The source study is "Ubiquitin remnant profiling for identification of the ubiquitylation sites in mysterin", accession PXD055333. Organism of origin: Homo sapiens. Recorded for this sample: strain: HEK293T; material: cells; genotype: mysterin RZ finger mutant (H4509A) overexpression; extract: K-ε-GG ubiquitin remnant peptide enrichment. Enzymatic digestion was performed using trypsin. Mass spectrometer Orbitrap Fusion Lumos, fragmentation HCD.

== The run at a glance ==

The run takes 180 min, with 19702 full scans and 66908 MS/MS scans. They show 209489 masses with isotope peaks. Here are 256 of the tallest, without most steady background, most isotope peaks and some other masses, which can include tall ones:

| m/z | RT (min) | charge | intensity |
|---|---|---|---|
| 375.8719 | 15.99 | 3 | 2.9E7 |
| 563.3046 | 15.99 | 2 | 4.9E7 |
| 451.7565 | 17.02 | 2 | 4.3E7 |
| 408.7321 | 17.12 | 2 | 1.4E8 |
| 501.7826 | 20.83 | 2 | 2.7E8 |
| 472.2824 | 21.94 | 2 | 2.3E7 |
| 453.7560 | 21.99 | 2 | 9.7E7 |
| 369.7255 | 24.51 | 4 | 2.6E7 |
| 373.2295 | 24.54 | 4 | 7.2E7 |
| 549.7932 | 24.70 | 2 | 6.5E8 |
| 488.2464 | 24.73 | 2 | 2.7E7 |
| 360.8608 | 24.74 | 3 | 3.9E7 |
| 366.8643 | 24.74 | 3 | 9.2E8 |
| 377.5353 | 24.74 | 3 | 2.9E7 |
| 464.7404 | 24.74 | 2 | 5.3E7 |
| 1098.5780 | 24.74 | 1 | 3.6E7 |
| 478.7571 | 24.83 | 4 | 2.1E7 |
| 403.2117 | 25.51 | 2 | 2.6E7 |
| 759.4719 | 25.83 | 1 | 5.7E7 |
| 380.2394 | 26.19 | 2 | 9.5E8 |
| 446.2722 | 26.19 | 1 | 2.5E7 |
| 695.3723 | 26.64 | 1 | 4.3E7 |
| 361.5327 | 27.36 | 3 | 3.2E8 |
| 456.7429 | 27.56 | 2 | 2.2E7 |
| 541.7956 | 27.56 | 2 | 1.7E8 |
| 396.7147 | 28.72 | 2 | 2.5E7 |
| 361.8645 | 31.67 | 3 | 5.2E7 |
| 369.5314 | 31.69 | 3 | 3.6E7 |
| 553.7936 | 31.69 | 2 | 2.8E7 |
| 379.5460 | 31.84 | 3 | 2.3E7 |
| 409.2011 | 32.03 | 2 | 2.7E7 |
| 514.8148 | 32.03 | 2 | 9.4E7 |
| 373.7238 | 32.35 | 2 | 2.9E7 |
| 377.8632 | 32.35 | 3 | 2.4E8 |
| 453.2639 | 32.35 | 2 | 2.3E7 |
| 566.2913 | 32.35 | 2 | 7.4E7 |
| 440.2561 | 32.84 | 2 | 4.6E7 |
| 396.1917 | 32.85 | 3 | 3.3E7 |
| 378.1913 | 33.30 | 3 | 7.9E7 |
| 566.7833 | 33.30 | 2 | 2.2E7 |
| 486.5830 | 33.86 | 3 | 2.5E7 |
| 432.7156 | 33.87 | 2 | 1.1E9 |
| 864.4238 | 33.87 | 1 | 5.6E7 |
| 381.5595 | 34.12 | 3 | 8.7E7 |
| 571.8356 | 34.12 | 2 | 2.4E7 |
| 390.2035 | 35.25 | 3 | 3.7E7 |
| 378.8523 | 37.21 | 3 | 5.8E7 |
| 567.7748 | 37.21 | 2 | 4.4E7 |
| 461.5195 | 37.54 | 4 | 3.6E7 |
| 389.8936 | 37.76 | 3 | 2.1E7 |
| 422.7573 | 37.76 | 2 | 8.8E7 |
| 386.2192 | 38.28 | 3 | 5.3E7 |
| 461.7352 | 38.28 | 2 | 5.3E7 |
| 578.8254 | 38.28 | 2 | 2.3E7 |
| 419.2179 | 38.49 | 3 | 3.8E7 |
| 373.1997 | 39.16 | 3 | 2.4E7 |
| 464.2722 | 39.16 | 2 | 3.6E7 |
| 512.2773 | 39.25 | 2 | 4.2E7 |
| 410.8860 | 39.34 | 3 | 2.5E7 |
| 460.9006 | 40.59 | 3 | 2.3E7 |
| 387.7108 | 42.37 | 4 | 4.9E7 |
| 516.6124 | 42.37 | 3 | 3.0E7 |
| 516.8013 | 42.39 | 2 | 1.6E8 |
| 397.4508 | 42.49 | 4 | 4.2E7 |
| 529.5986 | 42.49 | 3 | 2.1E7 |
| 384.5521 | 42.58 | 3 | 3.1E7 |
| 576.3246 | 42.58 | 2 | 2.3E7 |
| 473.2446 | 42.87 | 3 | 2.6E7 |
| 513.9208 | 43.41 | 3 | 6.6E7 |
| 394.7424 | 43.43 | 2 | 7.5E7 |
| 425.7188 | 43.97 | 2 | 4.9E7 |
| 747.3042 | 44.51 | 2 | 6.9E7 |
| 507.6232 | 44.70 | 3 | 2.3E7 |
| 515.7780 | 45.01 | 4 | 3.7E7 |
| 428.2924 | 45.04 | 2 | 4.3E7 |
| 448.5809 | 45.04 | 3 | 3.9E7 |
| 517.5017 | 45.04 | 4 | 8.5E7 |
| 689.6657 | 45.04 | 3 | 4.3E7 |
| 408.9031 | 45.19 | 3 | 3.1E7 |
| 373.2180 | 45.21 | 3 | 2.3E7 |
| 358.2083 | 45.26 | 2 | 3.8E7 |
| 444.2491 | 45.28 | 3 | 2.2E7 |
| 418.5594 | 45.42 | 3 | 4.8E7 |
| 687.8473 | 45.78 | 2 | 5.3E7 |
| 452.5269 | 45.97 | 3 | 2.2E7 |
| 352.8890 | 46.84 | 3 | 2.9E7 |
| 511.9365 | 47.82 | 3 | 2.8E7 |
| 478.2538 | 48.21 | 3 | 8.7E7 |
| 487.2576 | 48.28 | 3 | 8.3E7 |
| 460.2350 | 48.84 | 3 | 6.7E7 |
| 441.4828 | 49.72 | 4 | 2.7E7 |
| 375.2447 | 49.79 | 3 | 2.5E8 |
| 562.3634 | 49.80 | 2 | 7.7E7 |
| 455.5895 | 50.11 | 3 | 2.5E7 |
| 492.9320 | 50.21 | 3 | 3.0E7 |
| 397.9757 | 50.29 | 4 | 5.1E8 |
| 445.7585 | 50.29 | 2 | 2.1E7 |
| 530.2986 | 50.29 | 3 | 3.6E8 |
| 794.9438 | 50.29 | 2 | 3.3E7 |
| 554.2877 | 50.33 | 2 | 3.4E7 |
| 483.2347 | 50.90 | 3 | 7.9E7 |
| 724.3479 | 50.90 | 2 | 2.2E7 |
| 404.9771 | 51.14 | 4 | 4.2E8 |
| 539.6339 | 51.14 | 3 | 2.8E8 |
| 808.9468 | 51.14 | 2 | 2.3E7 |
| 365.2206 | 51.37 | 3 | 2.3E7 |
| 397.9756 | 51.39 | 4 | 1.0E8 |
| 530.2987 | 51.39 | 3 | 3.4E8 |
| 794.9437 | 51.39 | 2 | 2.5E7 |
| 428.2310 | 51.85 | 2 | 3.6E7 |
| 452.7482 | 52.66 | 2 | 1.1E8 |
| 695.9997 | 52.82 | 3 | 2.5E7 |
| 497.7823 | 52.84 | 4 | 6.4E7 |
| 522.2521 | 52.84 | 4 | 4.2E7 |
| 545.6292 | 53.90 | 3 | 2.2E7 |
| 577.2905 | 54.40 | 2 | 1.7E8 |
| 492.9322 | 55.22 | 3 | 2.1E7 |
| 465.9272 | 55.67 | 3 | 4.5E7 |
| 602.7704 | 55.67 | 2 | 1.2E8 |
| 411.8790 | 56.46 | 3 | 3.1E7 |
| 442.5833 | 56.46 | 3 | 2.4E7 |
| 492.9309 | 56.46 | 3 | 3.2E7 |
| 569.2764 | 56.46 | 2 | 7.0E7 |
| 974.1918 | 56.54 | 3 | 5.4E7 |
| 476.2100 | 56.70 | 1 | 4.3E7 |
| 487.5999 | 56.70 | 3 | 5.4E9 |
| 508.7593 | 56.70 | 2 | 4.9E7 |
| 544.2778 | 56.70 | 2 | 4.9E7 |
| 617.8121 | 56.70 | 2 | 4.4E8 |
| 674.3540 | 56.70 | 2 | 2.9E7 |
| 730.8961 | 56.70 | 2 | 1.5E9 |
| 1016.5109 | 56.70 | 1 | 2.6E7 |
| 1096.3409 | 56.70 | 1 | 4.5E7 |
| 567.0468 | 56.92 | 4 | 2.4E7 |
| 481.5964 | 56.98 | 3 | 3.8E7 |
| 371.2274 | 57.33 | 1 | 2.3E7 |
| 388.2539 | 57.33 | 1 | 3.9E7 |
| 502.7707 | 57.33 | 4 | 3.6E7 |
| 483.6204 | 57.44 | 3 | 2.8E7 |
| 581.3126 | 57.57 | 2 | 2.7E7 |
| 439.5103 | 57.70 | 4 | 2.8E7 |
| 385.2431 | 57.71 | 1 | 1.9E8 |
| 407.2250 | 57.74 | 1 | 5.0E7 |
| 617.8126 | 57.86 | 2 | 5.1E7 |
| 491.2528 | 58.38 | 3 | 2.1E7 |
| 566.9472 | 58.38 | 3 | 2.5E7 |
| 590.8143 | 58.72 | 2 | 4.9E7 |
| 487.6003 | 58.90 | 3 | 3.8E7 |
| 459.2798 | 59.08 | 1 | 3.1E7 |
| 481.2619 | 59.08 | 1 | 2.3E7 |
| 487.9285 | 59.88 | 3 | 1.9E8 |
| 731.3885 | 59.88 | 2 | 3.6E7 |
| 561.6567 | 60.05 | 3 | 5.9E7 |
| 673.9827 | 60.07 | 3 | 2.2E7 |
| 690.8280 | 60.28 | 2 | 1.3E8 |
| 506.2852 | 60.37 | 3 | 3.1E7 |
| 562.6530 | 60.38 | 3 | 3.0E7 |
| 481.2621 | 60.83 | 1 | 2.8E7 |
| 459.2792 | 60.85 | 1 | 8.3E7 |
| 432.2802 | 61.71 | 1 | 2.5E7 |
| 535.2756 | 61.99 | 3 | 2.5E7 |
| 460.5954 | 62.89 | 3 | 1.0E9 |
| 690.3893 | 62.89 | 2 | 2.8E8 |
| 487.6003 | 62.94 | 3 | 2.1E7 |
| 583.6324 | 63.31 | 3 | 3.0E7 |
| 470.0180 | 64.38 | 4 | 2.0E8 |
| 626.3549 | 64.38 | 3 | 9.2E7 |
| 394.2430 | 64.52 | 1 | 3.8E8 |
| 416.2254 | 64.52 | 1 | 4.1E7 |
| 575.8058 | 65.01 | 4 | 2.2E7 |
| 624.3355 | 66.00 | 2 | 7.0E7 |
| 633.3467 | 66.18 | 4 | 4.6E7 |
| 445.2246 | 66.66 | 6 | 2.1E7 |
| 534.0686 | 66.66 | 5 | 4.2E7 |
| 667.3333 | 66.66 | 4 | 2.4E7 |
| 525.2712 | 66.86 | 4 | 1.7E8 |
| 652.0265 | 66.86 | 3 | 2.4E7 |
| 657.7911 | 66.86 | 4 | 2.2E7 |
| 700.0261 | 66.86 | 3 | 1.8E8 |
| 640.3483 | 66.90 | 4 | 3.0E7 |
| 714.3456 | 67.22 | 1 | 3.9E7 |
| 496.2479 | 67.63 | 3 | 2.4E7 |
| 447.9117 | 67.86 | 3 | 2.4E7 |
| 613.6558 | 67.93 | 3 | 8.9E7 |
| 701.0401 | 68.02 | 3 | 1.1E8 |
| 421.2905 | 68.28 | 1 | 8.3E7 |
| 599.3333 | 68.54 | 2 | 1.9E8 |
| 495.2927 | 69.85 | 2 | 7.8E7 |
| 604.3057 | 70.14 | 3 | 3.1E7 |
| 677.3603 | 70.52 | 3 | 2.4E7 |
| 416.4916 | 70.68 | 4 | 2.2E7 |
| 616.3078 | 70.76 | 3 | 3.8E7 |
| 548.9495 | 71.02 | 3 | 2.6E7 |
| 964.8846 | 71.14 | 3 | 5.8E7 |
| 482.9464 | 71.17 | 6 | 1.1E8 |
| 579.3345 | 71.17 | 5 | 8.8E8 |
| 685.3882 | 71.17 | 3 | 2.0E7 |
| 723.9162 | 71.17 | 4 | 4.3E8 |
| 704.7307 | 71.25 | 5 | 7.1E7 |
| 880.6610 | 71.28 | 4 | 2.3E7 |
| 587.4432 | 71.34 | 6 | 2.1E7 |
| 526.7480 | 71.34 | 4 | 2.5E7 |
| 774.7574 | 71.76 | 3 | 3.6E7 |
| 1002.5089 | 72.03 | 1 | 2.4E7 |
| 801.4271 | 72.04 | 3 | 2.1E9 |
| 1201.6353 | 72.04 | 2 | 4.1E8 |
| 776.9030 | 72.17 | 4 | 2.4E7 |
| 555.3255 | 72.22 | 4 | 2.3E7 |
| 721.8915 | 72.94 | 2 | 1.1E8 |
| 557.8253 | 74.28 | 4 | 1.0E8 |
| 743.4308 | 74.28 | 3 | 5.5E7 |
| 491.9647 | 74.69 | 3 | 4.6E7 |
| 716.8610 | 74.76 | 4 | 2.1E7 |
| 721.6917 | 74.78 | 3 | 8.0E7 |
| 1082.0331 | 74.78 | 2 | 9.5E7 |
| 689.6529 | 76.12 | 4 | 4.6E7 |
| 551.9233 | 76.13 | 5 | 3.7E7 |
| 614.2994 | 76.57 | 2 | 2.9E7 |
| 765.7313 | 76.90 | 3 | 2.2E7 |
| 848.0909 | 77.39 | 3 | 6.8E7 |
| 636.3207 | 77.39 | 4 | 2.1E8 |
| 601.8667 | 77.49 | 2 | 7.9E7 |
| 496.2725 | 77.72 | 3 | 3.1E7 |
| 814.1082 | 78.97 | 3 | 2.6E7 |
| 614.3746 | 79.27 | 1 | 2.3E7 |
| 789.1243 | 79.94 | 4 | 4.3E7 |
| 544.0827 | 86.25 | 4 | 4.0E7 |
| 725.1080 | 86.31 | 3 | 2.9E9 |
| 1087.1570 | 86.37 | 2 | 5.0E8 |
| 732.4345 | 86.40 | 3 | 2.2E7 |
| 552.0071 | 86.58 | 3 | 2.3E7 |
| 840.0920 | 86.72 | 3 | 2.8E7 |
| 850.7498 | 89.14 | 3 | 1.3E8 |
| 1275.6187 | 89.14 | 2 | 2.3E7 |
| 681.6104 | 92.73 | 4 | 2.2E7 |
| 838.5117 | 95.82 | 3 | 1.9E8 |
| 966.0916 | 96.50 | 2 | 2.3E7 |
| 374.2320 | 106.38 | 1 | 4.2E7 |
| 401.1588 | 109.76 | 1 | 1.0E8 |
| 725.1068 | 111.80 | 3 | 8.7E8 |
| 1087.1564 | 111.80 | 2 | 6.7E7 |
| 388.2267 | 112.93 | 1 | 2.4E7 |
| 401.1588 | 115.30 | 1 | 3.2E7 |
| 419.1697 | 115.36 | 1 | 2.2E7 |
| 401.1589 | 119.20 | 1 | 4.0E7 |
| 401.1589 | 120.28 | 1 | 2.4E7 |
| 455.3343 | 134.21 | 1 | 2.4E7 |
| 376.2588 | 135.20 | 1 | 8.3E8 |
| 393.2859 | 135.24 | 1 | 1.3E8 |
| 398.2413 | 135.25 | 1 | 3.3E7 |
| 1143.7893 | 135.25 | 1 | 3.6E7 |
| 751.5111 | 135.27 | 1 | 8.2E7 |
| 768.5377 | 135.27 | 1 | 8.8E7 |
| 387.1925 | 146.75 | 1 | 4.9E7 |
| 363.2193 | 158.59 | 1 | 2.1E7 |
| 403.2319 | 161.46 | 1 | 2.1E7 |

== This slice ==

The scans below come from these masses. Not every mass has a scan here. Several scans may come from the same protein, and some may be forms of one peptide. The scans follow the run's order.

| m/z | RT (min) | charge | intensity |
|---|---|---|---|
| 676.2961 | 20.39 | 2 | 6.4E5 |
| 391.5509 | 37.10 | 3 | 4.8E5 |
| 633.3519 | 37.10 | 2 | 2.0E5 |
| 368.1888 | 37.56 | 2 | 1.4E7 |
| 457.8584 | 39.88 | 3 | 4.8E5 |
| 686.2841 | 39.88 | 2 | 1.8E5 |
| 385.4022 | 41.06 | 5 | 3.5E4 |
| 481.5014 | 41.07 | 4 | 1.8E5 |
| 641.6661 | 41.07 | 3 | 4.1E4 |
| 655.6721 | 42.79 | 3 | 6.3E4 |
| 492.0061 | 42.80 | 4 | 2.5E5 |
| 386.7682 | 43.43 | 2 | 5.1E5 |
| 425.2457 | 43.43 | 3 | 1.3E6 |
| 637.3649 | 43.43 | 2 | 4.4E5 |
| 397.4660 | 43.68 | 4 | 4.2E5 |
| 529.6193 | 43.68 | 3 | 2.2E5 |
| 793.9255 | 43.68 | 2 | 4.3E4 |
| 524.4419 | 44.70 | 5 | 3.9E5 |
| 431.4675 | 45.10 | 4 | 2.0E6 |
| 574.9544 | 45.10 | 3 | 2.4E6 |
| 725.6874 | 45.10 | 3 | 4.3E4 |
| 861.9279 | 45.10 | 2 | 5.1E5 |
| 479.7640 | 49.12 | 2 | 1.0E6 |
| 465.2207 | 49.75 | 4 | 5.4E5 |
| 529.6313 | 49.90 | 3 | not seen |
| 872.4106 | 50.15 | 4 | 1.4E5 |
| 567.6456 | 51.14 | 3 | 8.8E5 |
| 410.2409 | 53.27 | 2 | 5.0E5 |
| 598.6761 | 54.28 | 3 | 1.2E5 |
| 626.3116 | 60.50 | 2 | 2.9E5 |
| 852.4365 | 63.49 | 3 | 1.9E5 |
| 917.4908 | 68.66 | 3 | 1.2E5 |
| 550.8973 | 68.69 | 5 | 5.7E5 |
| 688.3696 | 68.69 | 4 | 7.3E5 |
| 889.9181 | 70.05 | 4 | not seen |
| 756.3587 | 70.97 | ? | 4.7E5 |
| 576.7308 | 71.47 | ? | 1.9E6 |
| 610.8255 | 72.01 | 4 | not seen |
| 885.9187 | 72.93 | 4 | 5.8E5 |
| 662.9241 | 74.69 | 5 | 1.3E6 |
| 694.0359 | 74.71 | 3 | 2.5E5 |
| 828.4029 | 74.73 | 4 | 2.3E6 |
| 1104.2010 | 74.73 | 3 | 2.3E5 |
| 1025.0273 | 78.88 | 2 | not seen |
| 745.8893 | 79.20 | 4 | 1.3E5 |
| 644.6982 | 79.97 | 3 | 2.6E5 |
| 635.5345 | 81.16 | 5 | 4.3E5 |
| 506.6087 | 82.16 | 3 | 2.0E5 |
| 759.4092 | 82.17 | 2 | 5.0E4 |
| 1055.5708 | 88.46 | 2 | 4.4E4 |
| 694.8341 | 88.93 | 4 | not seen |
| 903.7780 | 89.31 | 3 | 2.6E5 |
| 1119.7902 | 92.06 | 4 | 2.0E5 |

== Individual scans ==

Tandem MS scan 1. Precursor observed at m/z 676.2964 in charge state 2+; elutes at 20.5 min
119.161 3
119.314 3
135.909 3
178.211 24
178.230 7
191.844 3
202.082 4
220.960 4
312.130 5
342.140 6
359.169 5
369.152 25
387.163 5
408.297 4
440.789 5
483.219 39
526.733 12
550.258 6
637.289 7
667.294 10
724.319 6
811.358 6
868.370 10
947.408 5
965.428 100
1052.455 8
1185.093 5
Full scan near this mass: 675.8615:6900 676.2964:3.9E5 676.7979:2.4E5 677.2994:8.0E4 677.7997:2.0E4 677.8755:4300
Possible peptides:
- GGAGGSPGSSSGSGSSR, very likely, 90%
Source protein: Protein phosphatase 1 regulatory subunit 14C (PPP1R14C, Q8TAE6)
Peaks accounted for:
- 202.082: int. GGS
- 359.169: a6
- 369.152: b6-H2O
- 387.163: b6
- 483.219: y11++
- 526.733: y12++
- 550.258: y6
- 637.289: y7
- 667.294: p-H2O++
- 724.319: y8
- 811.358: y9
- 868.370: y10
- 947.408: y11-H2O
- 965.428: y11
- 1052.455: y12

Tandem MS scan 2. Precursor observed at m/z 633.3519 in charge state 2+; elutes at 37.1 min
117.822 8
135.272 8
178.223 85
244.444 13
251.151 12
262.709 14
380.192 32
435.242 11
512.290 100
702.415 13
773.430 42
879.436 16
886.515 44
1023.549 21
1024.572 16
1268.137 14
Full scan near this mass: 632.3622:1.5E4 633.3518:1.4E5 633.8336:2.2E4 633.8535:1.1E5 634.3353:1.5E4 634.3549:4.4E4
Possible peptides:
- LHEILQK(gg)DR, toss-up, 60%
- other, toss-up, 40%
Source protein: Inositol hexakisphosphate and diphosphoinositol-pentakisphosphate kinase 2 (PPIP5K2, O43314), if the peptide is right
Peaks accounted for:
- 251.151: b2
- 380.192: b3
- 435.242: y6-NH3++
- 773.430: y5
- 886.515: y6

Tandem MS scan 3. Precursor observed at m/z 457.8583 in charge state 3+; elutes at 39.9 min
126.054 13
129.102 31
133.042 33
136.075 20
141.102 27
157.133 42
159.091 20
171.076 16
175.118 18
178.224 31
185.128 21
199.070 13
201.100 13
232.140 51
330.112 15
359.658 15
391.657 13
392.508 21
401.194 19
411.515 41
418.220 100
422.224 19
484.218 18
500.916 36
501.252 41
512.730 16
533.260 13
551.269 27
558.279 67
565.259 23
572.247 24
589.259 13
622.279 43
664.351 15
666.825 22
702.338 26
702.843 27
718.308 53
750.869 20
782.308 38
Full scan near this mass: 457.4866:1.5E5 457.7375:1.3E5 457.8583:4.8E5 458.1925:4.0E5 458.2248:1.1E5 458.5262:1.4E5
Possible peptides:
- ESMK(gg)C(cam)GM(ox)WGR, near certain, 99%
Source protein: RNA-binding protein RO60 (RO60, P10155)
Peaks accounted for:
- 133.042: C(cam) immonium
- 159.091: W immonium
- 175.118: y1
- 199.070: b2-H2O
- 201.100: y3-NH3++
- 232.140: y2
- 330.112: b3-H2O
- 359.658: y6-CH4SO++
- 391.657: y6++
- 401.194: y3-NH3
- 418.220: y3
- 512.730: y7++
- 558.279: y5-CH4SO
- 565.259: y4
- 572.247: b4-H2O
- 622.279: y5
- 718.308: y6-CH4SO
- 782.308: y6

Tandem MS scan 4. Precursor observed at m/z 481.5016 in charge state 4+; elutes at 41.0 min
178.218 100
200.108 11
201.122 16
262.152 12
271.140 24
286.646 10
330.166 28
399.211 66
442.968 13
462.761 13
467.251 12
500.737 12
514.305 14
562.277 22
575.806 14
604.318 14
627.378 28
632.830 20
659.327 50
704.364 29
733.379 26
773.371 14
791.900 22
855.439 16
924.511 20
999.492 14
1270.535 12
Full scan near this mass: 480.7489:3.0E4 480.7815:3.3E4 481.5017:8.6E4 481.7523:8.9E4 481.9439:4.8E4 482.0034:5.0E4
Possible peptides:
- VK(gg)TDRPLPENPYHSR, very likely, 90%
Source protein: NADH dehydrogenase [ubiquinone] 1 alpha subcomplex subunit 8 (NDUFA8, P51970)
Peaks accounted for:
- 200.108: y3++
- 262.152: y2
- 330.166: y5++
- 399.211: y3
- 462.761: b7++
- 562.277: y4
- 575.806: b9++
- 632.830: b10++
- 659.327: y5
- 773.371: y6
- 924.511: b7

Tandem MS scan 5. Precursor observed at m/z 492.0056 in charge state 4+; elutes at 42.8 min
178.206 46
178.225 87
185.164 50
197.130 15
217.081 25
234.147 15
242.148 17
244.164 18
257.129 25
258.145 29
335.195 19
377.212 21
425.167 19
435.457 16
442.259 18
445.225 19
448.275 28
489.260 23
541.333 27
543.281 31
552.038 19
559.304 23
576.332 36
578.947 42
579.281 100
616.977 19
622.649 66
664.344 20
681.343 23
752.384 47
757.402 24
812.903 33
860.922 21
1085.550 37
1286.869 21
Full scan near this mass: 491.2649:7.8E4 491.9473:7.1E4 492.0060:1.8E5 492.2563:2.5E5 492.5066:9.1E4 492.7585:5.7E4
Possible peptides:
- VLQC(cam)HK(gg)PVHAEYLEK, near certain, 99%
Source protein: Diphosphoinositol polyphosphate phosphohydrolase 3-alpha (NUDT10, Q8NFP7) (or a close relative)
Peaks accounted for:
- 185.164: a2
- 258.145: y2-H2O
- 445.225: y7++
- 489.260: b7++
- 543.281: y9++
- 622.649: y14+++
- 664.344: y10++
- 681.343: y5
- 752.384: y6
- 812.903: y12++
- 1085.550: y9

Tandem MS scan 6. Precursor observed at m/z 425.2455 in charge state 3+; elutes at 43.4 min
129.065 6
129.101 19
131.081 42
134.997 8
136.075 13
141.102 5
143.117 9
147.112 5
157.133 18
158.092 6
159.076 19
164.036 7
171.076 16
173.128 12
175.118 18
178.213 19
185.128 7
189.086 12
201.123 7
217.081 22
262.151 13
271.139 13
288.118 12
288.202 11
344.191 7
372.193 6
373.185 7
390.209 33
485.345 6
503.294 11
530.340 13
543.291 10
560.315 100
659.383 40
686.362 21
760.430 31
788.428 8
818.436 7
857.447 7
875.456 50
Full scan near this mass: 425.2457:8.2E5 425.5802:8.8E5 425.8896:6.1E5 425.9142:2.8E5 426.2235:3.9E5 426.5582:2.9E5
Possible peptides:
- SAIK(gg)TVGLQSR, near certain, 99%
Source protein: Very-long-chain 3-oxoacyl-CoA reductase (HSD17B12, Q53GQ0)
Peaks accounted for:
- 131.081: a2
- 157.133: int. AI-CO
- 158.092: y1-NH3
- 159.076: b2
- 173.128: int. TV-CO
- 175.118: y1
- 185.128: int. AI
- 201.123: int. TV
- 262.151: y2
- 344.191: int. K(gg)T
- 373.185: y3-NH3
- 390.209: y3
- 503.294: y4
- 543.291: y5-NH3
- 560.315: y5
- 659.383: y6
- 760.430: y7

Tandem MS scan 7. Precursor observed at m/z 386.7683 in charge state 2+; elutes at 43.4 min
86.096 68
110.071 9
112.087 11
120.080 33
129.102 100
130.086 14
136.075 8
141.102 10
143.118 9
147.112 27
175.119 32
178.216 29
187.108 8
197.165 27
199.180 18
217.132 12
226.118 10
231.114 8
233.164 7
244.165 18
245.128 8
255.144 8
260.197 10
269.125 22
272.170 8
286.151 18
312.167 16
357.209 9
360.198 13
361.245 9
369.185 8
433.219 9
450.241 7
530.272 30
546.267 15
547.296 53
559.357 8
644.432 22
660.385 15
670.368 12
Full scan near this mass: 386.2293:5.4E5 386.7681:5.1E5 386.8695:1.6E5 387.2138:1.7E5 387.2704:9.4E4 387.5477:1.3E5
Possible peptides: not identified

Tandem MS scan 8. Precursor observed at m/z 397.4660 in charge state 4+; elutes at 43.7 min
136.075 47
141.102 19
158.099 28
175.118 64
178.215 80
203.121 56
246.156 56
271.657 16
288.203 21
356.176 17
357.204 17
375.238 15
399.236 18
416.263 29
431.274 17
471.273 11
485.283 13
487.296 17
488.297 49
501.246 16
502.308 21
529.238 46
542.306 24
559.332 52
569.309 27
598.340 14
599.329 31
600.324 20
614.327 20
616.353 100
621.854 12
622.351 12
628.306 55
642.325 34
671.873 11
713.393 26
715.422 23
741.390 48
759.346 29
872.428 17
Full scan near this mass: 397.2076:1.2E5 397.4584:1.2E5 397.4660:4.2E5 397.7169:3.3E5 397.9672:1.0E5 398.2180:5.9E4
Possible peptides:
- MVDREQLVQK(gg)AR, near certain, 99%
Source protein: 14-3-3 protein gamma (YWHAG, P61981)
Peaks accounted for:
- 175.118: y1
- 203.121: a2
- 246.156: y2
- 471.273: y3-NH3
- 488.297: y3
- 529.238: int. DREQ
- 598.340: y4-H2O
- 599.329: y4-NH3
- 616.353: y4
- 715.422: y5
- 759.346: b6
- 872.428: b7

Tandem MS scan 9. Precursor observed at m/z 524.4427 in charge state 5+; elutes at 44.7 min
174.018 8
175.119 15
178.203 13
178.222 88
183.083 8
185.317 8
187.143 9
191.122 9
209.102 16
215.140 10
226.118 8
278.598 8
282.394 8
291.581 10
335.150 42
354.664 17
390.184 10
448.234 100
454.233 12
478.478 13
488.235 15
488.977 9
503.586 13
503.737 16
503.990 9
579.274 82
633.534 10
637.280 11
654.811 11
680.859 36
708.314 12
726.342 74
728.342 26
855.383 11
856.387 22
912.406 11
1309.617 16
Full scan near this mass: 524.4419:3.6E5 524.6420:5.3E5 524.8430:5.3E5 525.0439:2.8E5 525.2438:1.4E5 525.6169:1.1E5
Possible peptides:
- AAAHHYGAQC(cam)DKPNK(gg)EFMLC(cam)R, very likely, 95%
Source protein: NADH dehydrogenase [ubiquinone] 1 alpha subcomplex subunit 8 (NDUFA8, P51970)
Peaks accounted for:
- 175.119: y1
- 209.102: int. AH
- 335.150: y2
- 354.664: b7++
- 390.184: b8++
- 448.234: y3
- 488.235: b5
- 579.274: y4
- 654.811: y9++
- 708.314: b7
- 726.342: y5
- 855.383: y6
- 856.387: y12++

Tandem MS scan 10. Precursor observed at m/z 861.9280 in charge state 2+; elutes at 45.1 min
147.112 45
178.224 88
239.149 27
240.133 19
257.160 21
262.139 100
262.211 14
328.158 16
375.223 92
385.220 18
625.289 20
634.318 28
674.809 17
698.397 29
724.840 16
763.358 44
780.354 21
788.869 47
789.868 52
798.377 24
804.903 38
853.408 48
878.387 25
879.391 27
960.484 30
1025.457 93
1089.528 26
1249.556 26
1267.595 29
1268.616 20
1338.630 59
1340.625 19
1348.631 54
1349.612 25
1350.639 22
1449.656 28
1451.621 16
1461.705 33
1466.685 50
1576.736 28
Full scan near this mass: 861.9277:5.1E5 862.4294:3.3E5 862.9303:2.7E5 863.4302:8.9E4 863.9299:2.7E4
Possible peptides:
- KQQAK(gg)FDEC(cam)VLDK, near certain, 99%
Source protein: NADH dehydrogenase [ubiquinone] 1 alpha subcomplex subunit 8 (NDUFA8, P51970)
Peaks accounted for:
- 147.112: y1
- 239.149: b2-H2O
- 240.133: b2-NH3
- 257.160: b2
- 262.139: y2
- 328.158: int. QQA
- 375.223: y3
- 385.220: b3
- 625.289: b9++
- 634.318: y5
- 674.809: b10++
- 698.397: b5
- 724.840: y11-H2O++
- 763.358: y6
- 780.354: b12-NH3++
- 788.869: b12++
- 853.408: p-NH3++
- 878.387: y7
- 879.391: y7 M+1
- 960.484: b7
- 1025.457: y8
- 1089.528: b8
- 1249.556: b9
- 1267.595: y9
- 1338.630: y10
- 1348.631: b10
- 1449.656: y11-NH3
- 1461.705: b11
- 1466.685: y11
- 1576.736: b12

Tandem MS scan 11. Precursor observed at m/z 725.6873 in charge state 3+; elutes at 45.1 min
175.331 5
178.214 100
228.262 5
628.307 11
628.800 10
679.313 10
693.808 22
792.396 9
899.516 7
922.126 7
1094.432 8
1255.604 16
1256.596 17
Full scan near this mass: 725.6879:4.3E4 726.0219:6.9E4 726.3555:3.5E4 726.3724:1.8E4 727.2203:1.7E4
Possible peptides:
- IHNAENIQPGEQK(gg)YEYK, toss-up, 55%
- other, toss-up, 45%
Source protein: Eukaryotic translation initiation factor 4 gamma 1 (EIF4G1, Q04637), if the peptide is right
Peaks accounted for:
- 628.307: y9++
- 679.313: b6
- 792.396: b7
- 1255.604: y9

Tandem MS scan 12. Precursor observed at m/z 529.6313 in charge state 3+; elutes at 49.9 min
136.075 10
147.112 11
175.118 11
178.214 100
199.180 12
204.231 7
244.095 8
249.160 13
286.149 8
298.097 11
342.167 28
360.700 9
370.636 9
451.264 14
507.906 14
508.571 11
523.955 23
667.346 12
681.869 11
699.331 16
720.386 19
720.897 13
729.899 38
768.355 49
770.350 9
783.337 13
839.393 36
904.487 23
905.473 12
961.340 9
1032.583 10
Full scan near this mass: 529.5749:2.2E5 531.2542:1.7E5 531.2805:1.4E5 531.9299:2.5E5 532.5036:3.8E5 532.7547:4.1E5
Possible peptides:
- KPTLDKPSPETFVK, very likely, 90%
Source protein: Very-long-chain 3-oxoacyl-CoA reductase (HSD17B12, Q53GQ0)
Peaks accounted for:
- 147.112: y1
- 360.700: y6++
- 523.955: p-NH3+++
- 720.386: y6
- 720.897: b13++
- 729.899: y13++
- 904.487: y8
- 1032.583: y9

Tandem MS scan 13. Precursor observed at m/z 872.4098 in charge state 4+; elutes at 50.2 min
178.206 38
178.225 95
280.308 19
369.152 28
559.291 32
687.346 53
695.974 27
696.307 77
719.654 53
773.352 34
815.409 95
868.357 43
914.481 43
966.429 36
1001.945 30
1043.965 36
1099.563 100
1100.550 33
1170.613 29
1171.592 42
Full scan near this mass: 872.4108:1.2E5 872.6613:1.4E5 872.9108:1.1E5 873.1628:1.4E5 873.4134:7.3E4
Possible peptides:
- GGAGGSPGSSSGSGSSREDSAPVATAAAAGQVQQQQQR, toss-up, 60%
- other, toss-up, 40%
Source protein: Protein phosphatase 1 regulatory subunit 14C (PPP1R14C, Q8TAE6), if the peptide is right
Peaks accounted for:
- 369.152: b6-H2O
- 559.291: y4
- 687.346: y5
- 815.409: y6
- 868.357: b21++
- 914.481: y7
- 966.429: b23++
- 1001.945: b24++
- 1043.965: b25-NH3++
- 1099.563: y9
- 1170.613: y10

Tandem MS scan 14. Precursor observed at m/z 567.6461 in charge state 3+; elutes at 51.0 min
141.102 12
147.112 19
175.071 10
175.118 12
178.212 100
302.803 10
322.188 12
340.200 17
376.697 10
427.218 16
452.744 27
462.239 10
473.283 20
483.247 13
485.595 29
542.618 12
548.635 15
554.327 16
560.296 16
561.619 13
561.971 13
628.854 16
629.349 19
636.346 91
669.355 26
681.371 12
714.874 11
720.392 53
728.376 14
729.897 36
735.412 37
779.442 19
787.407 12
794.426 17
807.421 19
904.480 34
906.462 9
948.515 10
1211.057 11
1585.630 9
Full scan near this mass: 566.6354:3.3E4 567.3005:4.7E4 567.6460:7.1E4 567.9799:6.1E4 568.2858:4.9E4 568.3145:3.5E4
Against scan 12, this peptide measures about 114.04 Da heavier. Recurring here: scan 12's y1, y6, y8 and y13++.
Possible peptides:
- K(gg)PTLDKPSPETFVK, near certain, 99%
Source protein: Very-long-chain 3-oxoacyl-CoA reductase (HSD17B12, Q53GQ0)
Peaks accounted for:
- 147.112: y1
- 322.188: b2-H2O
- 340.200: b2
- 427.218: int. PTLD
- 452.744: y8++
- 554.327: b4
- 561.971: p-NH3+++
- 669.355: b5
- 681.371: y12++
- 720.392: y6
- 728.376: b12++
- 729.897: y13++
- 779.442: b6-H2O
- 807.421: y7
- 904.480: y8

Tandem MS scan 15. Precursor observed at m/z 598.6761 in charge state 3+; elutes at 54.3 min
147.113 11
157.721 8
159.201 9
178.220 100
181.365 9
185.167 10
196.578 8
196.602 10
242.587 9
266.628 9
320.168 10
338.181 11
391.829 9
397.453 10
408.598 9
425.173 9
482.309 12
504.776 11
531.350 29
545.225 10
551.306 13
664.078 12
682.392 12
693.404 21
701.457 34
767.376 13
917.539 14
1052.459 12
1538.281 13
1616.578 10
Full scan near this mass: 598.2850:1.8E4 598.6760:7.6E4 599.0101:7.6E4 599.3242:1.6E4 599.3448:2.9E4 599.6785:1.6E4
Possible peptides:
- LSHLK(gg)PSSEGLAIVTK, very likely, 90%
Source protein: RNA-binding protein RO60 (RO60, P10155)
Peaks accounted for:
- 147.113: y1
- 320.168: b3-H2O
- 338.181: b3
- 531.350: y5
- 551.306: y11++
- 693.404: b5
- 701.457: y7
- 917.539: y9

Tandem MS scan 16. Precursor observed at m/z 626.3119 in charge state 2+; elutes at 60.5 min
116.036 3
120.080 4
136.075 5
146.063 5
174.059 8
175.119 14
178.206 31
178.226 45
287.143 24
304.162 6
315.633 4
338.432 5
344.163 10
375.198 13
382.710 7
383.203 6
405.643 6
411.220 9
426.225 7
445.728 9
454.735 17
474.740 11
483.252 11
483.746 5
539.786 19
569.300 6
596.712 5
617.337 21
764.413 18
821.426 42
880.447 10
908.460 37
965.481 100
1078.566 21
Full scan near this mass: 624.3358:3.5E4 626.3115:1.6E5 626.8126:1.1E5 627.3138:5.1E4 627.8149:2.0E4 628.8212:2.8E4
Possible peptides:
- (ac)-MLGSGFK(gg)AER, near certain, 99%
Source protein: IST1 homolog (IST1, P53990)
Peaks accounted for:
- 120.080: F immonium
- 146.063: a1
- 174.059: b1
- 175.119: y1
- 287.143: b2
- 304.162: y2
- 344.163: b3
- 375.198: y3
- 382.710: y5++
- 411.220: y6++
- 445.728: y7-H2O++
- 454.735: y7++
- 474.740: b8++
- 483.252: y8++
- 539.786: y9++
- 617.337: y4
- 764.413: y5
- 821.426: y6
- 908.460: y7
- 965.481: y8
- 1078.566: y9

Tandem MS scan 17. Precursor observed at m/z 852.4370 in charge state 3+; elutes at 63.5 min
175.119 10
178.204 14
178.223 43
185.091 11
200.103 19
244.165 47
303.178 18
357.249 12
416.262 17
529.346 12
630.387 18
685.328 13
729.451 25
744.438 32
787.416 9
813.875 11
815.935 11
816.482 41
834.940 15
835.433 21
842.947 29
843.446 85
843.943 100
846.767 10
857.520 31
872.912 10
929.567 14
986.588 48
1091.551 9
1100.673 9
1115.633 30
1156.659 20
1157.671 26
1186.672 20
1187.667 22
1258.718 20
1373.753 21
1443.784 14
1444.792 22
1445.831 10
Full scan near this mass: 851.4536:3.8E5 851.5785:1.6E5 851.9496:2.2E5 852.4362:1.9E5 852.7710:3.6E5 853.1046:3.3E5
Possible peptides:
- (ac)-AAQK(gg)DQQKDAEAEGLSGTTLLPK, toss-up, 60%
- (ac)-AAQKDQQK(gg)DAEAEGLSGTTLLPK, long shot, 25%
Localization is not certain.
Source protein: Prenylated Rab acceptor protein 1 (RABAC1, Q9UI14)
Peaks accounted for (first sequence):
- 185.091: b2
- 244.165: y2
- 357.249: y3
- 685.328: b11++
- 729.451: y7
- 813.875: b14++
- 816.482: y8
- 846.767: p-NH3+++
- 929.567: y9
- 986.588: y10
- 1115.633: y11
- 1186.672: y12
- 1187.667: y12 M+1

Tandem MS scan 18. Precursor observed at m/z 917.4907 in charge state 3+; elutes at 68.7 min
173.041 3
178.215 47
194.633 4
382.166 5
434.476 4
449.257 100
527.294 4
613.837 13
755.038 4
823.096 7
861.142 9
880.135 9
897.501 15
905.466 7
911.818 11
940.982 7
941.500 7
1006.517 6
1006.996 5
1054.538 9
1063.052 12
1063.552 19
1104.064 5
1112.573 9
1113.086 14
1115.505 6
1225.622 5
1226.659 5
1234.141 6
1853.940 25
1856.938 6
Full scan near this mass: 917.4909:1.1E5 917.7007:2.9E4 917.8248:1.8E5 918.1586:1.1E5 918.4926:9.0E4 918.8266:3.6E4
Possible peptides:
- GNIK(gg)VLMATNRPDTLDPALMRPGR, very likely, 90%
Source protein: 26S proteasome regulatory subunit 7 (PSMC2, P35998)
Peaks accounted for:
- 449.257: y8++
- 527.294: b4
- 613.837: y11++
- 897.501: y8
- 905.466: y16++
- 911.818: p-NH3+++
- 940.982: y17++
- 941.500: b8
- 1006.517: y18++
- 1054.538: y19-NH3++
- 1063.052: y19++
- 1063.552: y19++ M+1
- 1104.064: y20-NH3++
- 1112.573: y20++
- 1226.659: y11
- 1853.940: b16

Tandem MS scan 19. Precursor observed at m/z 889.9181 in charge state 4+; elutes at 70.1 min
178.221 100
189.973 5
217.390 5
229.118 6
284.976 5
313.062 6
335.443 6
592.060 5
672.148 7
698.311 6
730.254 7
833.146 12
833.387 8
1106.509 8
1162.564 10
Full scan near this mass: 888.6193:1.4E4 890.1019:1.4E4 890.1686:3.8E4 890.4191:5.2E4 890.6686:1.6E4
Possible peptides:
- IDPTVTMM(ox)QVEEKPDVTYSDVGGC(cam)K(gg)EQIEK, long shot, 25%
- IDPTVTM(ox)MQVEEKPDVTYSDVGGC(cam)K(gg)EQIEK, long shot, 25%
- other, toss-up, 50%
Localization is not certain.
Source protein: 26S proteasome regulatory subunit 7 (PSMC2, P35998), if the peptide is right
Peaks accounted for (first sequence):
- 229.118: b2
- 1162.564: y9

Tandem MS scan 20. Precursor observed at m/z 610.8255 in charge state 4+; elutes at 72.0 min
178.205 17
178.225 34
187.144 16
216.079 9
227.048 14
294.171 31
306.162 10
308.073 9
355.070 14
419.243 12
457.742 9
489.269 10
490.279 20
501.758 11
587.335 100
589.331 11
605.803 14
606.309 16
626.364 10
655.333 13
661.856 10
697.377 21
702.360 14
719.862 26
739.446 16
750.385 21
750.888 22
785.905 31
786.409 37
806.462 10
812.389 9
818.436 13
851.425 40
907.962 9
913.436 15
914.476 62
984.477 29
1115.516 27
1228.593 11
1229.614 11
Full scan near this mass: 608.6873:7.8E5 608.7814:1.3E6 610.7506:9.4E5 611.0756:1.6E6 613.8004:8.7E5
Relative to scan 18, this peptide measures about 310.18 Da lighter. Shifted by that mass, divided by the ion's charge: that scan's y8 to 587.335 (y5 here), y8++ to 294.171 (y5++ here), y16++ to 750.385 (y13++ here), y17++ to 785.905 (y14++ here), y18++ to 851.425 (y15++ here).
Possible peptides:
- GNIK(gg)VLMATNRPDTLDPALMR, very likely, 90%
Source protein: 26S proteasome regulatory subunit 7 (PSMC2, P35998)
Peaks accounted for:
- 294.171: y5++
- 306.162: y2
- 419.243: y3
- 490.279: y4
- 587.335: y5
- 626.364: b5
- 702.360: y6
- 739.446: b6
- 750.385: y13++
- 750.888: y13++ M+1
- 785.905: y14++
- 786.409: y14++ M+1
- 851.425: y15++
- 907.962: y16++

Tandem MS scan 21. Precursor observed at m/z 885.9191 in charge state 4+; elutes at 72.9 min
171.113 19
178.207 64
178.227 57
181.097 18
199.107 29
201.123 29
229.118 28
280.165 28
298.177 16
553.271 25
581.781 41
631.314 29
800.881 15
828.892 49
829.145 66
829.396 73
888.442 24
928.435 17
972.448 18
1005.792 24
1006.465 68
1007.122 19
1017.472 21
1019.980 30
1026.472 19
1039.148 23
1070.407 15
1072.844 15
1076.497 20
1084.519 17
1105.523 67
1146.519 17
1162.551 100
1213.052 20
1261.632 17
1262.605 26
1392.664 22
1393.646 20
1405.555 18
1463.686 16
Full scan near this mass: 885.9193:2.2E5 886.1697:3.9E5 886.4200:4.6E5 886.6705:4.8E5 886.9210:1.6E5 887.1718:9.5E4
Possible peptides:
- IDPTVTMMQVEEKPDVTYSDVGGC(cam)KEQIEK(gg), toss-up, 45%
- IDPTVTMMQVEEKPDVTYSDVGGC(cam)K(gg)EQIEK, toss-up, 45%
Localization is not certain.
Source protein: 26S proteasome regulatory subunit 7 (PSMC2, P35998)
Peaks accounted for (first sequence):
- 171.113: int. PT-CO
- 181.097: int. PT-H2O
- 199.107: int. PT
- 201.123: a2
- 229.118: b2
- 298.177: a3
- 553.271: y8++
- 581.781: y9++
- 631.314: y10++
- 828.892: y28++++
- 829.145: y28++++ M+1
- 829.396: y28++++ M+2
- 928.435: y23+++
- 1005.792: y25+++
- 1017.472: b9
- 1019.980: y17++
- 1105.523: y8
- 1162.551: y9
- 1213.052: y20++
- 1261.632: y10
- 1262.605: y21++
- 1463.686: y12

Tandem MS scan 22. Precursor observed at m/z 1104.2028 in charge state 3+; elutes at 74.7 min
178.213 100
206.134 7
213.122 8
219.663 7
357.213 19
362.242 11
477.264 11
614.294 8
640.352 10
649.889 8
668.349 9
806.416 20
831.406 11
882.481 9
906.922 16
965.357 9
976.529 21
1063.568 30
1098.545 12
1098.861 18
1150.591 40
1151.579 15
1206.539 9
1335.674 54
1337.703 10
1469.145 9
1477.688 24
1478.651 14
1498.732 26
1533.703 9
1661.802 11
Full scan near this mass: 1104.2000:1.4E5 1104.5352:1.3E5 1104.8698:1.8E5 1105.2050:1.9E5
Possible peptides:
- KVEPWK(gg)EQFFESYYGQSSGLSLEDSKK, very likely, 90%
Source protein: Putative Polycomb group protein ASXL2 (ASXL2, Q76L83)
Peaks accounted for:
- 357.213: b3
- 362.242: y3
- 477.264: y4
- 640.352: b5
- 668.349: y13++
- 806.416: y7
- 831.406: y15++
- 882.481: b6
- 906.922: b13++
- 976.529: y9
- 1063.568: y10
- 1098.545: p-NH3+++
- 1150.591: y11
- 1206.539: y21-NH3++
- 1335.674: y13
- 1477.688: y24++
- 1498.732: y14
- 1533.703: y25-NH3++
- 1661.802: y15

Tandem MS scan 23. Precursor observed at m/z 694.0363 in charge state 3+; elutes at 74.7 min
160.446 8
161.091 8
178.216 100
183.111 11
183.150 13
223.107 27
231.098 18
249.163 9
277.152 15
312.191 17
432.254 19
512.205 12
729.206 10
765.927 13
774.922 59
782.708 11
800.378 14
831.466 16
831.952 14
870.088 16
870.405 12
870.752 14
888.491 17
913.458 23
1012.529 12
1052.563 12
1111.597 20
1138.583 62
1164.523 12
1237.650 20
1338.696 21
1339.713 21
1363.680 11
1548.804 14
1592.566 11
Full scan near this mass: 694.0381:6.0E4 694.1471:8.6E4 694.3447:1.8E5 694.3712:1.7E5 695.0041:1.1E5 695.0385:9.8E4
Possible peptides:
- STTELPLTVSYDK(gg)VSLGR, very likely, 90%
Source protein: Lipid scramblase CLPTM1L (CLPTM1L, Q96KA5)
Peaks accounted for:
- 161.091: a2
- 312.191: int. PLT
- 432.254: y4
- 765.927: y13-H2O++
- 774.922: y13++
- 831.466: y14++
- 888.491: y7
- 1138.583: y9
- 1237.650: y10
- 1338.696: y11

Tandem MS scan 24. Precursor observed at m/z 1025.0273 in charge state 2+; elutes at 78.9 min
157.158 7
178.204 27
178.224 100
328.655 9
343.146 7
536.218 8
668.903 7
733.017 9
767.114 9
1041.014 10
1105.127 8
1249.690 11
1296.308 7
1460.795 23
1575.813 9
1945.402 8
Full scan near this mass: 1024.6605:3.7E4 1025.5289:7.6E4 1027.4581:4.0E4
Possible peptides:
- VTC(cam)IDPNPNFEK(gg)FLIK, toss-up, 55%
- other, toss-up, 45%
Source protein: Thiol S-methyltransferase TMT1A (TMT1A, Q9H8H3), if the peptide is right
Peaks accounted for:
- 343.146: b3-H2O
- 1249.690: y9
- 1460.795: y11
- 1575.813: y12

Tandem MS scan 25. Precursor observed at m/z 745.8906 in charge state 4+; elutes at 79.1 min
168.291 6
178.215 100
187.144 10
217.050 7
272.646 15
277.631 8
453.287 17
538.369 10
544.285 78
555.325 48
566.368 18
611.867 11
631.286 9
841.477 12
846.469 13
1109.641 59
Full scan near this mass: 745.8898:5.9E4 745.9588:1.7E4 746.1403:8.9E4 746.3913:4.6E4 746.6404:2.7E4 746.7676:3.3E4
Possible peptides:
- DQQK(gg)DAEAEGLSGTTLLPK(gg)LIPSGAGR, long shot, 35%
- other, likely, 65%
Source protein: Prenylated Rab acceptor protein 1 (RABAC1, Q9UI14), if the peptide is right
Peaks accounted for:
- 272.646: y6++
- 544.285: y6
- 555.325: y10++
- 566.368: int. LLPK(gg)
- 611.867: y11++
- 841.477: y16++
- 1109.641: y10

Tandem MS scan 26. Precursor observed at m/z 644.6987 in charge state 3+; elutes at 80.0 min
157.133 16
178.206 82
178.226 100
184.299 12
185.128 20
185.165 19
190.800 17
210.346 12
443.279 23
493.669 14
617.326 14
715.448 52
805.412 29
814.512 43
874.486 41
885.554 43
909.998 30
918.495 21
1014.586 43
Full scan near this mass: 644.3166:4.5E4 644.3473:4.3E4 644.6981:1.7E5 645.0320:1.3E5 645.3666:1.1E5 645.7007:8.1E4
Possible peptides:
- IATEKDFLEAVNK(gg)VIK, very likely, 85%
- other, long shot, 15%
Source protein: 26S proteasome regulatory subunit 7 (PSMC2, P35998)
Peaks accounted for:
- 157.133: a2
- 185.128: b2
- 443.279: y7++
- 715.448: y5
- 805.412: b7
- 814.512: y6
- 874.486: y14++
- 885.554: y7
- 909.998: y15++
- 918.495: b8
- 1014.586: y8

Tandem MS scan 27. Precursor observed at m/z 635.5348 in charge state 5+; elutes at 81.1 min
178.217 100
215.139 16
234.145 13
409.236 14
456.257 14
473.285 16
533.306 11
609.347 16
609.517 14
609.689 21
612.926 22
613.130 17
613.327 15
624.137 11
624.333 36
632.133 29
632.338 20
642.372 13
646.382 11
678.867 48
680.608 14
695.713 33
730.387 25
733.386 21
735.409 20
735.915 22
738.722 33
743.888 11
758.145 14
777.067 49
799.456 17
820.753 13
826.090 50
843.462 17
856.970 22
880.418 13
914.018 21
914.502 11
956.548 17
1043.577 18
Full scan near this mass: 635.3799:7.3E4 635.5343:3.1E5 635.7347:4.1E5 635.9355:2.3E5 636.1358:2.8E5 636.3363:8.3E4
Possible peptides:
- KQQAK(gg)FDEC(cam)VLDKLGWVRPDLGELSK, likely, 70%
- K(gg)QQAKFDEC(cam)VLDKLGWVRPDLGELSK, long shot, 25%
Localization is not certain.
Source protein: NADH dehydrogenase [ubiquinone] 1 alpha subcomplex subunit 8 (NDUFA8, P51970)
Peaks accounted for (first sequence):
- 234.145: y2
- 456.257: b4
- 533.306: y14+++
- 609.347: y16+++
- 632.133: p-NH3^5
- 632.338: p-NH3^5 M+1
- 642.372: y17+++
- 646.382: y6
- 678.867: y12++
- 695.713: y18+++
- 735.409: y13++
- 735.915: y13++ M+1
- 738.722: y19+++
- 777.067: y20+++
- 799.456: y14++
- 826.090: y21+++
- 856.970: y15++

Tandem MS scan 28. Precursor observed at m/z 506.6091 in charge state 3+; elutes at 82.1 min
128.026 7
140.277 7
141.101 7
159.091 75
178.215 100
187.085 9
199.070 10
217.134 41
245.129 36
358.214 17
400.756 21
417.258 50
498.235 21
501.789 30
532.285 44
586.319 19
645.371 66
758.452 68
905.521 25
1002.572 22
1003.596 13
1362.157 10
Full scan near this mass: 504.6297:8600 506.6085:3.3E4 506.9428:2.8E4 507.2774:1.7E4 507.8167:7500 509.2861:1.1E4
Possible peptides:
- ESLWPFLIDK(gg)R, near certain, 99%
Source protein: Methionine adenosyltransferase 2 subunit beta (MAT2B, Q9NZL9)
Peaks accounted for:
- 159.091: W immonium
- 199.070: b2-H2O
- 217.134: int. PF-CO
- 245.129: int. PF
- 358.214: int. PFL
- 417.258: y2
- 498.235: b4-H2O
- 501.789: y7++
- 532.285: y3
- 586.319: y8-NH3++
- 645.371: y4
- 758.452: y5
- 905.521: y6
- 1002.572: y7

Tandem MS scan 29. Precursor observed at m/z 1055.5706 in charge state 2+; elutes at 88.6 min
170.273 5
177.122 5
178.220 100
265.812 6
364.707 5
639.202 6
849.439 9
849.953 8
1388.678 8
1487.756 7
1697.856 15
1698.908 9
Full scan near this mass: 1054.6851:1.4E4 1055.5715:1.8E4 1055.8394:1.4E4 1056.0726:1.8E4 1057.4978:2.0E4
Possible peptides:
- GK(gg)LPIVNDC(cam)DELVAIIAR, toss-up, 60%
- other, toss-up, 40%
Source protein: Inosine-5'-monophosphate dehydrogenase 1 (IMPDH1, P20839), if the peptide is right
Peaks accounted for:
- 849.439: y15++
- 1388.678: y12
- 1487.756: y13
- 1697.856: y15

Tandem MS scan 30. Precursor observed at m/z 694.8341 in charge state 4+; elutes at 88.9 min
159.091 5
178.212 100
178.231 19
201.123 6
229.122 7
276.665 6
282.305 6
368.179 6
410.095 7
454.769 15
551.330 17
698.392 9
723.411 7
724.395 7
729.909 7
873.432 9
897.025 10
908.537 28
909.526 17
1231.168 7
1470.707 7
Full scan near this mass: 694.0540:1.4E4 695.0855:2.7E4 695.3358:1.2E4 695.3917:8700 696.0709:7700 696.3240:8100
Possible peptides:
- EVNSTDWDSK(gg)MGFWAPLVLSHSR, toss-up, 60%
- other, toss-up, 40%
Source protein: Charged multivesicular body protein 7 (CHMP7, Q8WUX9), if the peptide is right
Peaks accounted for:
- 159.091: W immonium
- 201.123: a2
- 229.122: b2
- 454.769: y8++
- 698.392: y6
- 908.537: y8

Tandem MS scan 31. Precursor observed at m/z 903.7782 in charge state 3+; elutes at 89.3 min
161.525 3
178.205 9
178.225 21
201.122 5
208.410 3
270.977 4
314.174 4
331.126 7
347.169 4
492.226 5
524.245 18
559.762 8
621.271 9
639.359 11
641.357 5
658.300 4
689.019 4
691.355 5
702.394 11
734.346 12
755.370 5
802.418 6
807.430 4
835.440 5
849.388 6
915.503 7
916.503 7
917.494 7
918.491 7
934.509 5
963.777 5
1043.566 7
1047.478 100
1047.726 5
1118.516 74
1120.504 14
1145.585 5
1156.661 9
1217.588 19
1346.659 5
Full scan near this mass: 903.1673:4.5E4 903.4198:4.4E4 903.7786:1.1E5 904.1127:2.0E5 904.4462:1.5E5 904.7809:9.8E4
Possible peptides:
- QFAK(gg)FVVDLSDQVAPTDIEEGMR, very likely, 90%
Source protein: 26S proteasome regulatory subunit 7 (PSMC2, P35998)
Peaks accounted for:
- 201.122: int. LS
- 314.174: int. VVD
- 331.126: int. SDQ
- 347.169: b3
- 492.226: y4
- 524.245: y9++
- 559.762: y10++
- 621.271: y5
- 734.346: y6
- 835.440: b6
- 849.388: y7
- 916.503: b7-H2O
- 917.494: b7-NH3
- 918.491: b7-NH3 M+1
- 934.509: b7
- 1047.478: y9
- 1118.516: y10
- 1145.585: b9-NH3
- 1217.588: y11
- 1346.659: b11-H2O

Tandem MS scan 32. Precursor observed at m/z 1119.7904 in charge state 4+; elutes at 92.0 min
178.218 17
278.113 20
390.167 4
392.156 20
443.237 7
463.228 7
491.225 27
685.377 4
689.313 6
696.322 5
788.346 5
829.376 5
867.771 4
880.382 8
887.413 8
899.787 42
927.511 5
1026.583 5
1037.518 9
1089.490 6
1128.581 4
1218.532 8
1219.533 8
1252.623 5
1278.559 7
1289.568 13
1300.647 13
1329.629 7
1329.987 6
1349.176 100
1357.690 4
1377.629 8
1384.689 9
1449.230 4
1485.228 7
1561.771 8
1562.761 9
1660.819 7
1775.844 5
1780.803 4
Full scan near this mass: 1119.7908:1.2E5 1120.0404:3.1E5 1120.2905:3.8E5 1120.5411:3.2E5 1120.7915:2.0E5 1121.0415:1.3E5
Possible peptides:
- NYNVPYEPDSVVMAEAPPGVETDLIDVGFTDDVK(gg)K(gg)GGPGR, long shot, 35%
- other, likely, 65%
Source protein: IST1 homolog (IST1, P53990), if the peptide is right
Peaks accounted for:
- 278.113: b2
- 390.167: int. PYE
- 392.156: b3
- 443.237: y5
- 463.228: a4
- 491.225: b4
- 685.377: y6
- 880.382: b7
- 899.787: y24+++
- 927.511: y7
- 1026.583: y8
- 1278.559: b11
- 1300.647: y23++
- 1349.176: y24++
- 1357.690: y11
- 1377.629: b12
- 1384.689: y25++
- 1449.230: y26++
- 1561.771: y13
- 1562.761: y13 M+1
- 1660.819: y14
- 1775.844: y15

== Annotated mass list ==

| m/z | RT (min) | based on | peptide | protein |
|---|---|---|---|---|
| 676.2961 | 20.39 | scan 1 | GGAGGSPGSSSGSGSSR | PPP1R14C |
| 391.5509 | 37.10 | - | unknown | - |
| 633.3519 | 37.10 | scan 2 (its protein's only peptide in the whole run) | LHEILQK(gg)DR (uncertain) | PPIP5K2, if the peptide is right (rests on one peptide) |
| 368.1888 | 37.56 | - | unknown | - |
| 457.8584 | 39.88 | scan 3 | ESMK(gg)C(cam)GM(ox)WGR | RO60 |
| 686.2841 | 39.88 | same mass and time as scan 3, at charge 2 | ESMK(gg)C(cam)GM(ox)WGR | RO60 |
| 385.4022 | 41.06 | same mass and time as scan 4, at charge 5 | VK(gg)TDRPLPENPYHSR | NDUFA8 |
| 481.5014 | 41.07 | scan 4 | VK(gg)TDRPLPENPYHSR | NDUFA8 |
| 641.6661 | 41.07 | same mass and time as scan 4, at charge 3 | VK(gg)TDRPLPENPYHSR | NDUFA8 |
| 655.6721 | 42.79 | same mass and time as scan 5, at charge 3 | VLQC(cam)HK(gg)PVHAEYLEK | NUDT10 (or a close relative) |
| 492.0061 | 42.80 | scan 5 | VLQC(cam)HK(gg)PVHAEYLEK | NUDT10 (or a close relative) |
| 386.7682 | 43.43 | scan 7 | unknown | - |
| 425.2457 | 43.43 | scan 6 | SAIK(gg)TVGLQSR | HSD17B12 |
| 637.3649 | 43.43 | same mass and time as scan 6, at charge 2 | SAIK(gg)TVGLQSR | HSD17B12 |
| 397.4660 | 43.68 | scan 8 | MVDREQLVQK(gg)AR | YWHAG |
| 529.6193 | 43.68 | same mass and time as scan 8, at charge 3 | MVDREQLVQK(gg)AR | YWHAG |
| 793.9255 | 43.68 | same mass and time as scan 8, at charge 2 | MVDREQLVQK(gg)AR | YWHAG |
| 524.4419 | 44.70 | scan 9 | AAAHHYGAQC(cam)DKPNK(gg)EFMLC(cam)R | NDUFA8 |
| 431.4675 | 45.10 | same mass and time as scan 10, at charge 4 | KQQAK(gg)FDEC(cam)VLDK | NDUFA8 |
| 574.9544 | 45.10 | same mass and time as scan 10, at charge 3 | KQQAK(gg)FDEC(cam)VLDK | NDUFA8 |
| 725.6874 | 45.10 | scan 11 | IHNAENIQPGEQK(gg)YEYK (uncertain) | EIF4G1, if the peptide is right |
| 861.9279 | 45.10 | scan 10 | KQQAK(gg)FDEC(cam)VLDK | NDUFA8 |
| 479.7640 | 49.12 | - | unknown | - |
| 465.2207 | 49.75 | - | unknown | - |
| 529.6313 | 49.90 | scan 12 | KPTLDKPSPETFVK | HSD17B12 |
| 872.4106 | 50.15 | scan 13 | GGAGGSPGSSSGSGSSREDSAPVATAAAAGQVQQQQQR (uncertain) | PPP1R14C, if the peptide is right |
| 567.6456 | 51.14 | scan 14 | K(gg)PTLDKPSPETFVK | HSD17B12 |
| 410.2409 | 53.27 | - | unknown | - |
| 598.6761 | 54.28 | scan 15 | LSHLK(gg)PSSEGLAIVTK | RO60 |
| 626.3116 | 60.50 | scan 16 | (ac)-MLGSGFK(gg)AER | IST1 |
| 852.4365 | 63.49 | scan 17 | (ac)-AAQK(gg)DQQKDAEAEGLSGTTLLPK (site uncertain) | RABAC1 |
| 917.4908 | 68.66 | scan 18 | GNIK(gg)VLMATNRPDTLDPALMRPGR | PSMC2 |
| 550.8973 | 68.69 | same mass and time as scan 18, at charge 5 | GNIK(gg)VLMATNRPDTLDPALMRPGR | PSMC2 |
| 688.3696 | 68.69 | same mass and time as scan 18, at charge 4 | GNIK(gg)VLMATNRPDTLDPALMRPGR | PSMC2 |
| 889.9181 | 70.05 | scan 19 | IDPTVTMM(ox)QVEEKPDVTYSDVGGC(cam)K(gg)EQIEK (only a guess) | PSMC2, if the peptide is right |
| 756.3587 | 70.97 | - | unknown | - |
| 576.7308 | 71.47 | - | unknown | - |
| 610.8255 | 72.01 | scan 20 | GNIK(gg)VLMATNRPDTLDPALMR | PSMC2 |
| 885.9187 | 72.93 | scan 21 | IDPTVTMMQVEEKPDVTYSDVGGC(cam)KEQIEK(gg) (site uncertain) | PSMC2 |
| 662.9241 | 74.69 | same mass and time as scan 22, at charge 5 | KVEPWK(gg)EQFFESYYGQSSGLSLEDSKK | ASXL2 |
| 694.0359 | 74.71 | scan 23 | STTELPLTVSYDK(gg)VSLGR | CLPTM1L |
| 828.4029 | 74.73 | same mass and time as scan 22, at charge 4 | KVEPWK(gg)EQFFESYYGQSSGLSLEDSKK | ASXL2 |
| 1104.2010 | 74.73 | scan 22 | KVEPWK(gg)EQFFESYYGQSSGLSLEDSKK | ASXL2 |
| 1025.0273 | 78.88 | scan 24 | VTC(cam)IDPNPNFEK(gg)FLIK (uncertain) | TMT1A, if the peptide is right |
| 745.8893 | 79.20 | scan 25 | DQQK(gg)DAEAEGLSGTTLLPK(gg)LIPSGAGR (only a guess) | RABAC1, if the peptide is right |
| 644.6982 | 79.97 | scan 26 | IATEKDFLEAVNK(gg)VIK | PSMC2 |
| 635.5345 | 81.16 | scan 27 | KQQAK(gg)FDEC(cam)VLDKLGWVRPDLGELSK (site uncertain) | NDUFA8 |
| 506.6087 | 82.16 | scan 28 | ESLWPFLIDK(gg)R | MAT2B |
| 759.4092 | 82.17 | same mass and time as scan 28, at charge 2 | ESLWPFLIDK(gg)R | MAT2B |
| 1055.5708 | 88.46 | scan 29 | GK(gg)LPIVNDC(cam)DELVAIIAR (uncertain) | IMPDH1, if the peptide is right |
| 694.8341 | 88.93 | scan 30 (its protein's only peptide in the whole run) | EVNSTDWDSK(gg)MGFWAPLVLSHSR (uncertain) | CHMP7, if the peptide is right (rests on one peptide) |
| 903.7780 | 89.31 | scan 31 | QFAK(gg)FVVDLSDQVAPTDIEEGMR | PSMC2 |
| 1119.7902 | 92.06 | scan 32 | NYNVPYEPDSVVMAEAPPGVETDLIDVGFTDDVK(gg)K(gg)GGPGR (only a guess) | IST1, if the peptide is right |

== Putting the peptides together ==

- Scans 3 and 15: 2 peptides of RNA-binding protein RO60 (RO60, P10155). These scans cover residues 137-146 and 185-200 of its 538 residues.
- Scans 4, 9, 10 and 27: 4 peptides of NADH dehydrogenase [ubiquinone] 1 alpha subcomplex subunit 8 (NDUFA8, P51970). These scans cover residues 27-47, 102-127 and 131-145 of its 172 residues.
- Scans 6, 12 and 14: 2 peptides of Very-long-chain 3-oxoacyl-CoA reductase (HSD17B12, Q53GQ0). These scans cover residues 244-268 of its 312 residues.
- Scans 18, 20, 21, 26 and 31: 5 peptides of 26S proteasome regulatory subunit 7 (PSMC2, P35998). These scans cover residues 117-139, 157-186, 313-336 and 403-418 of its 433 residues. Scan 19 may belong here too.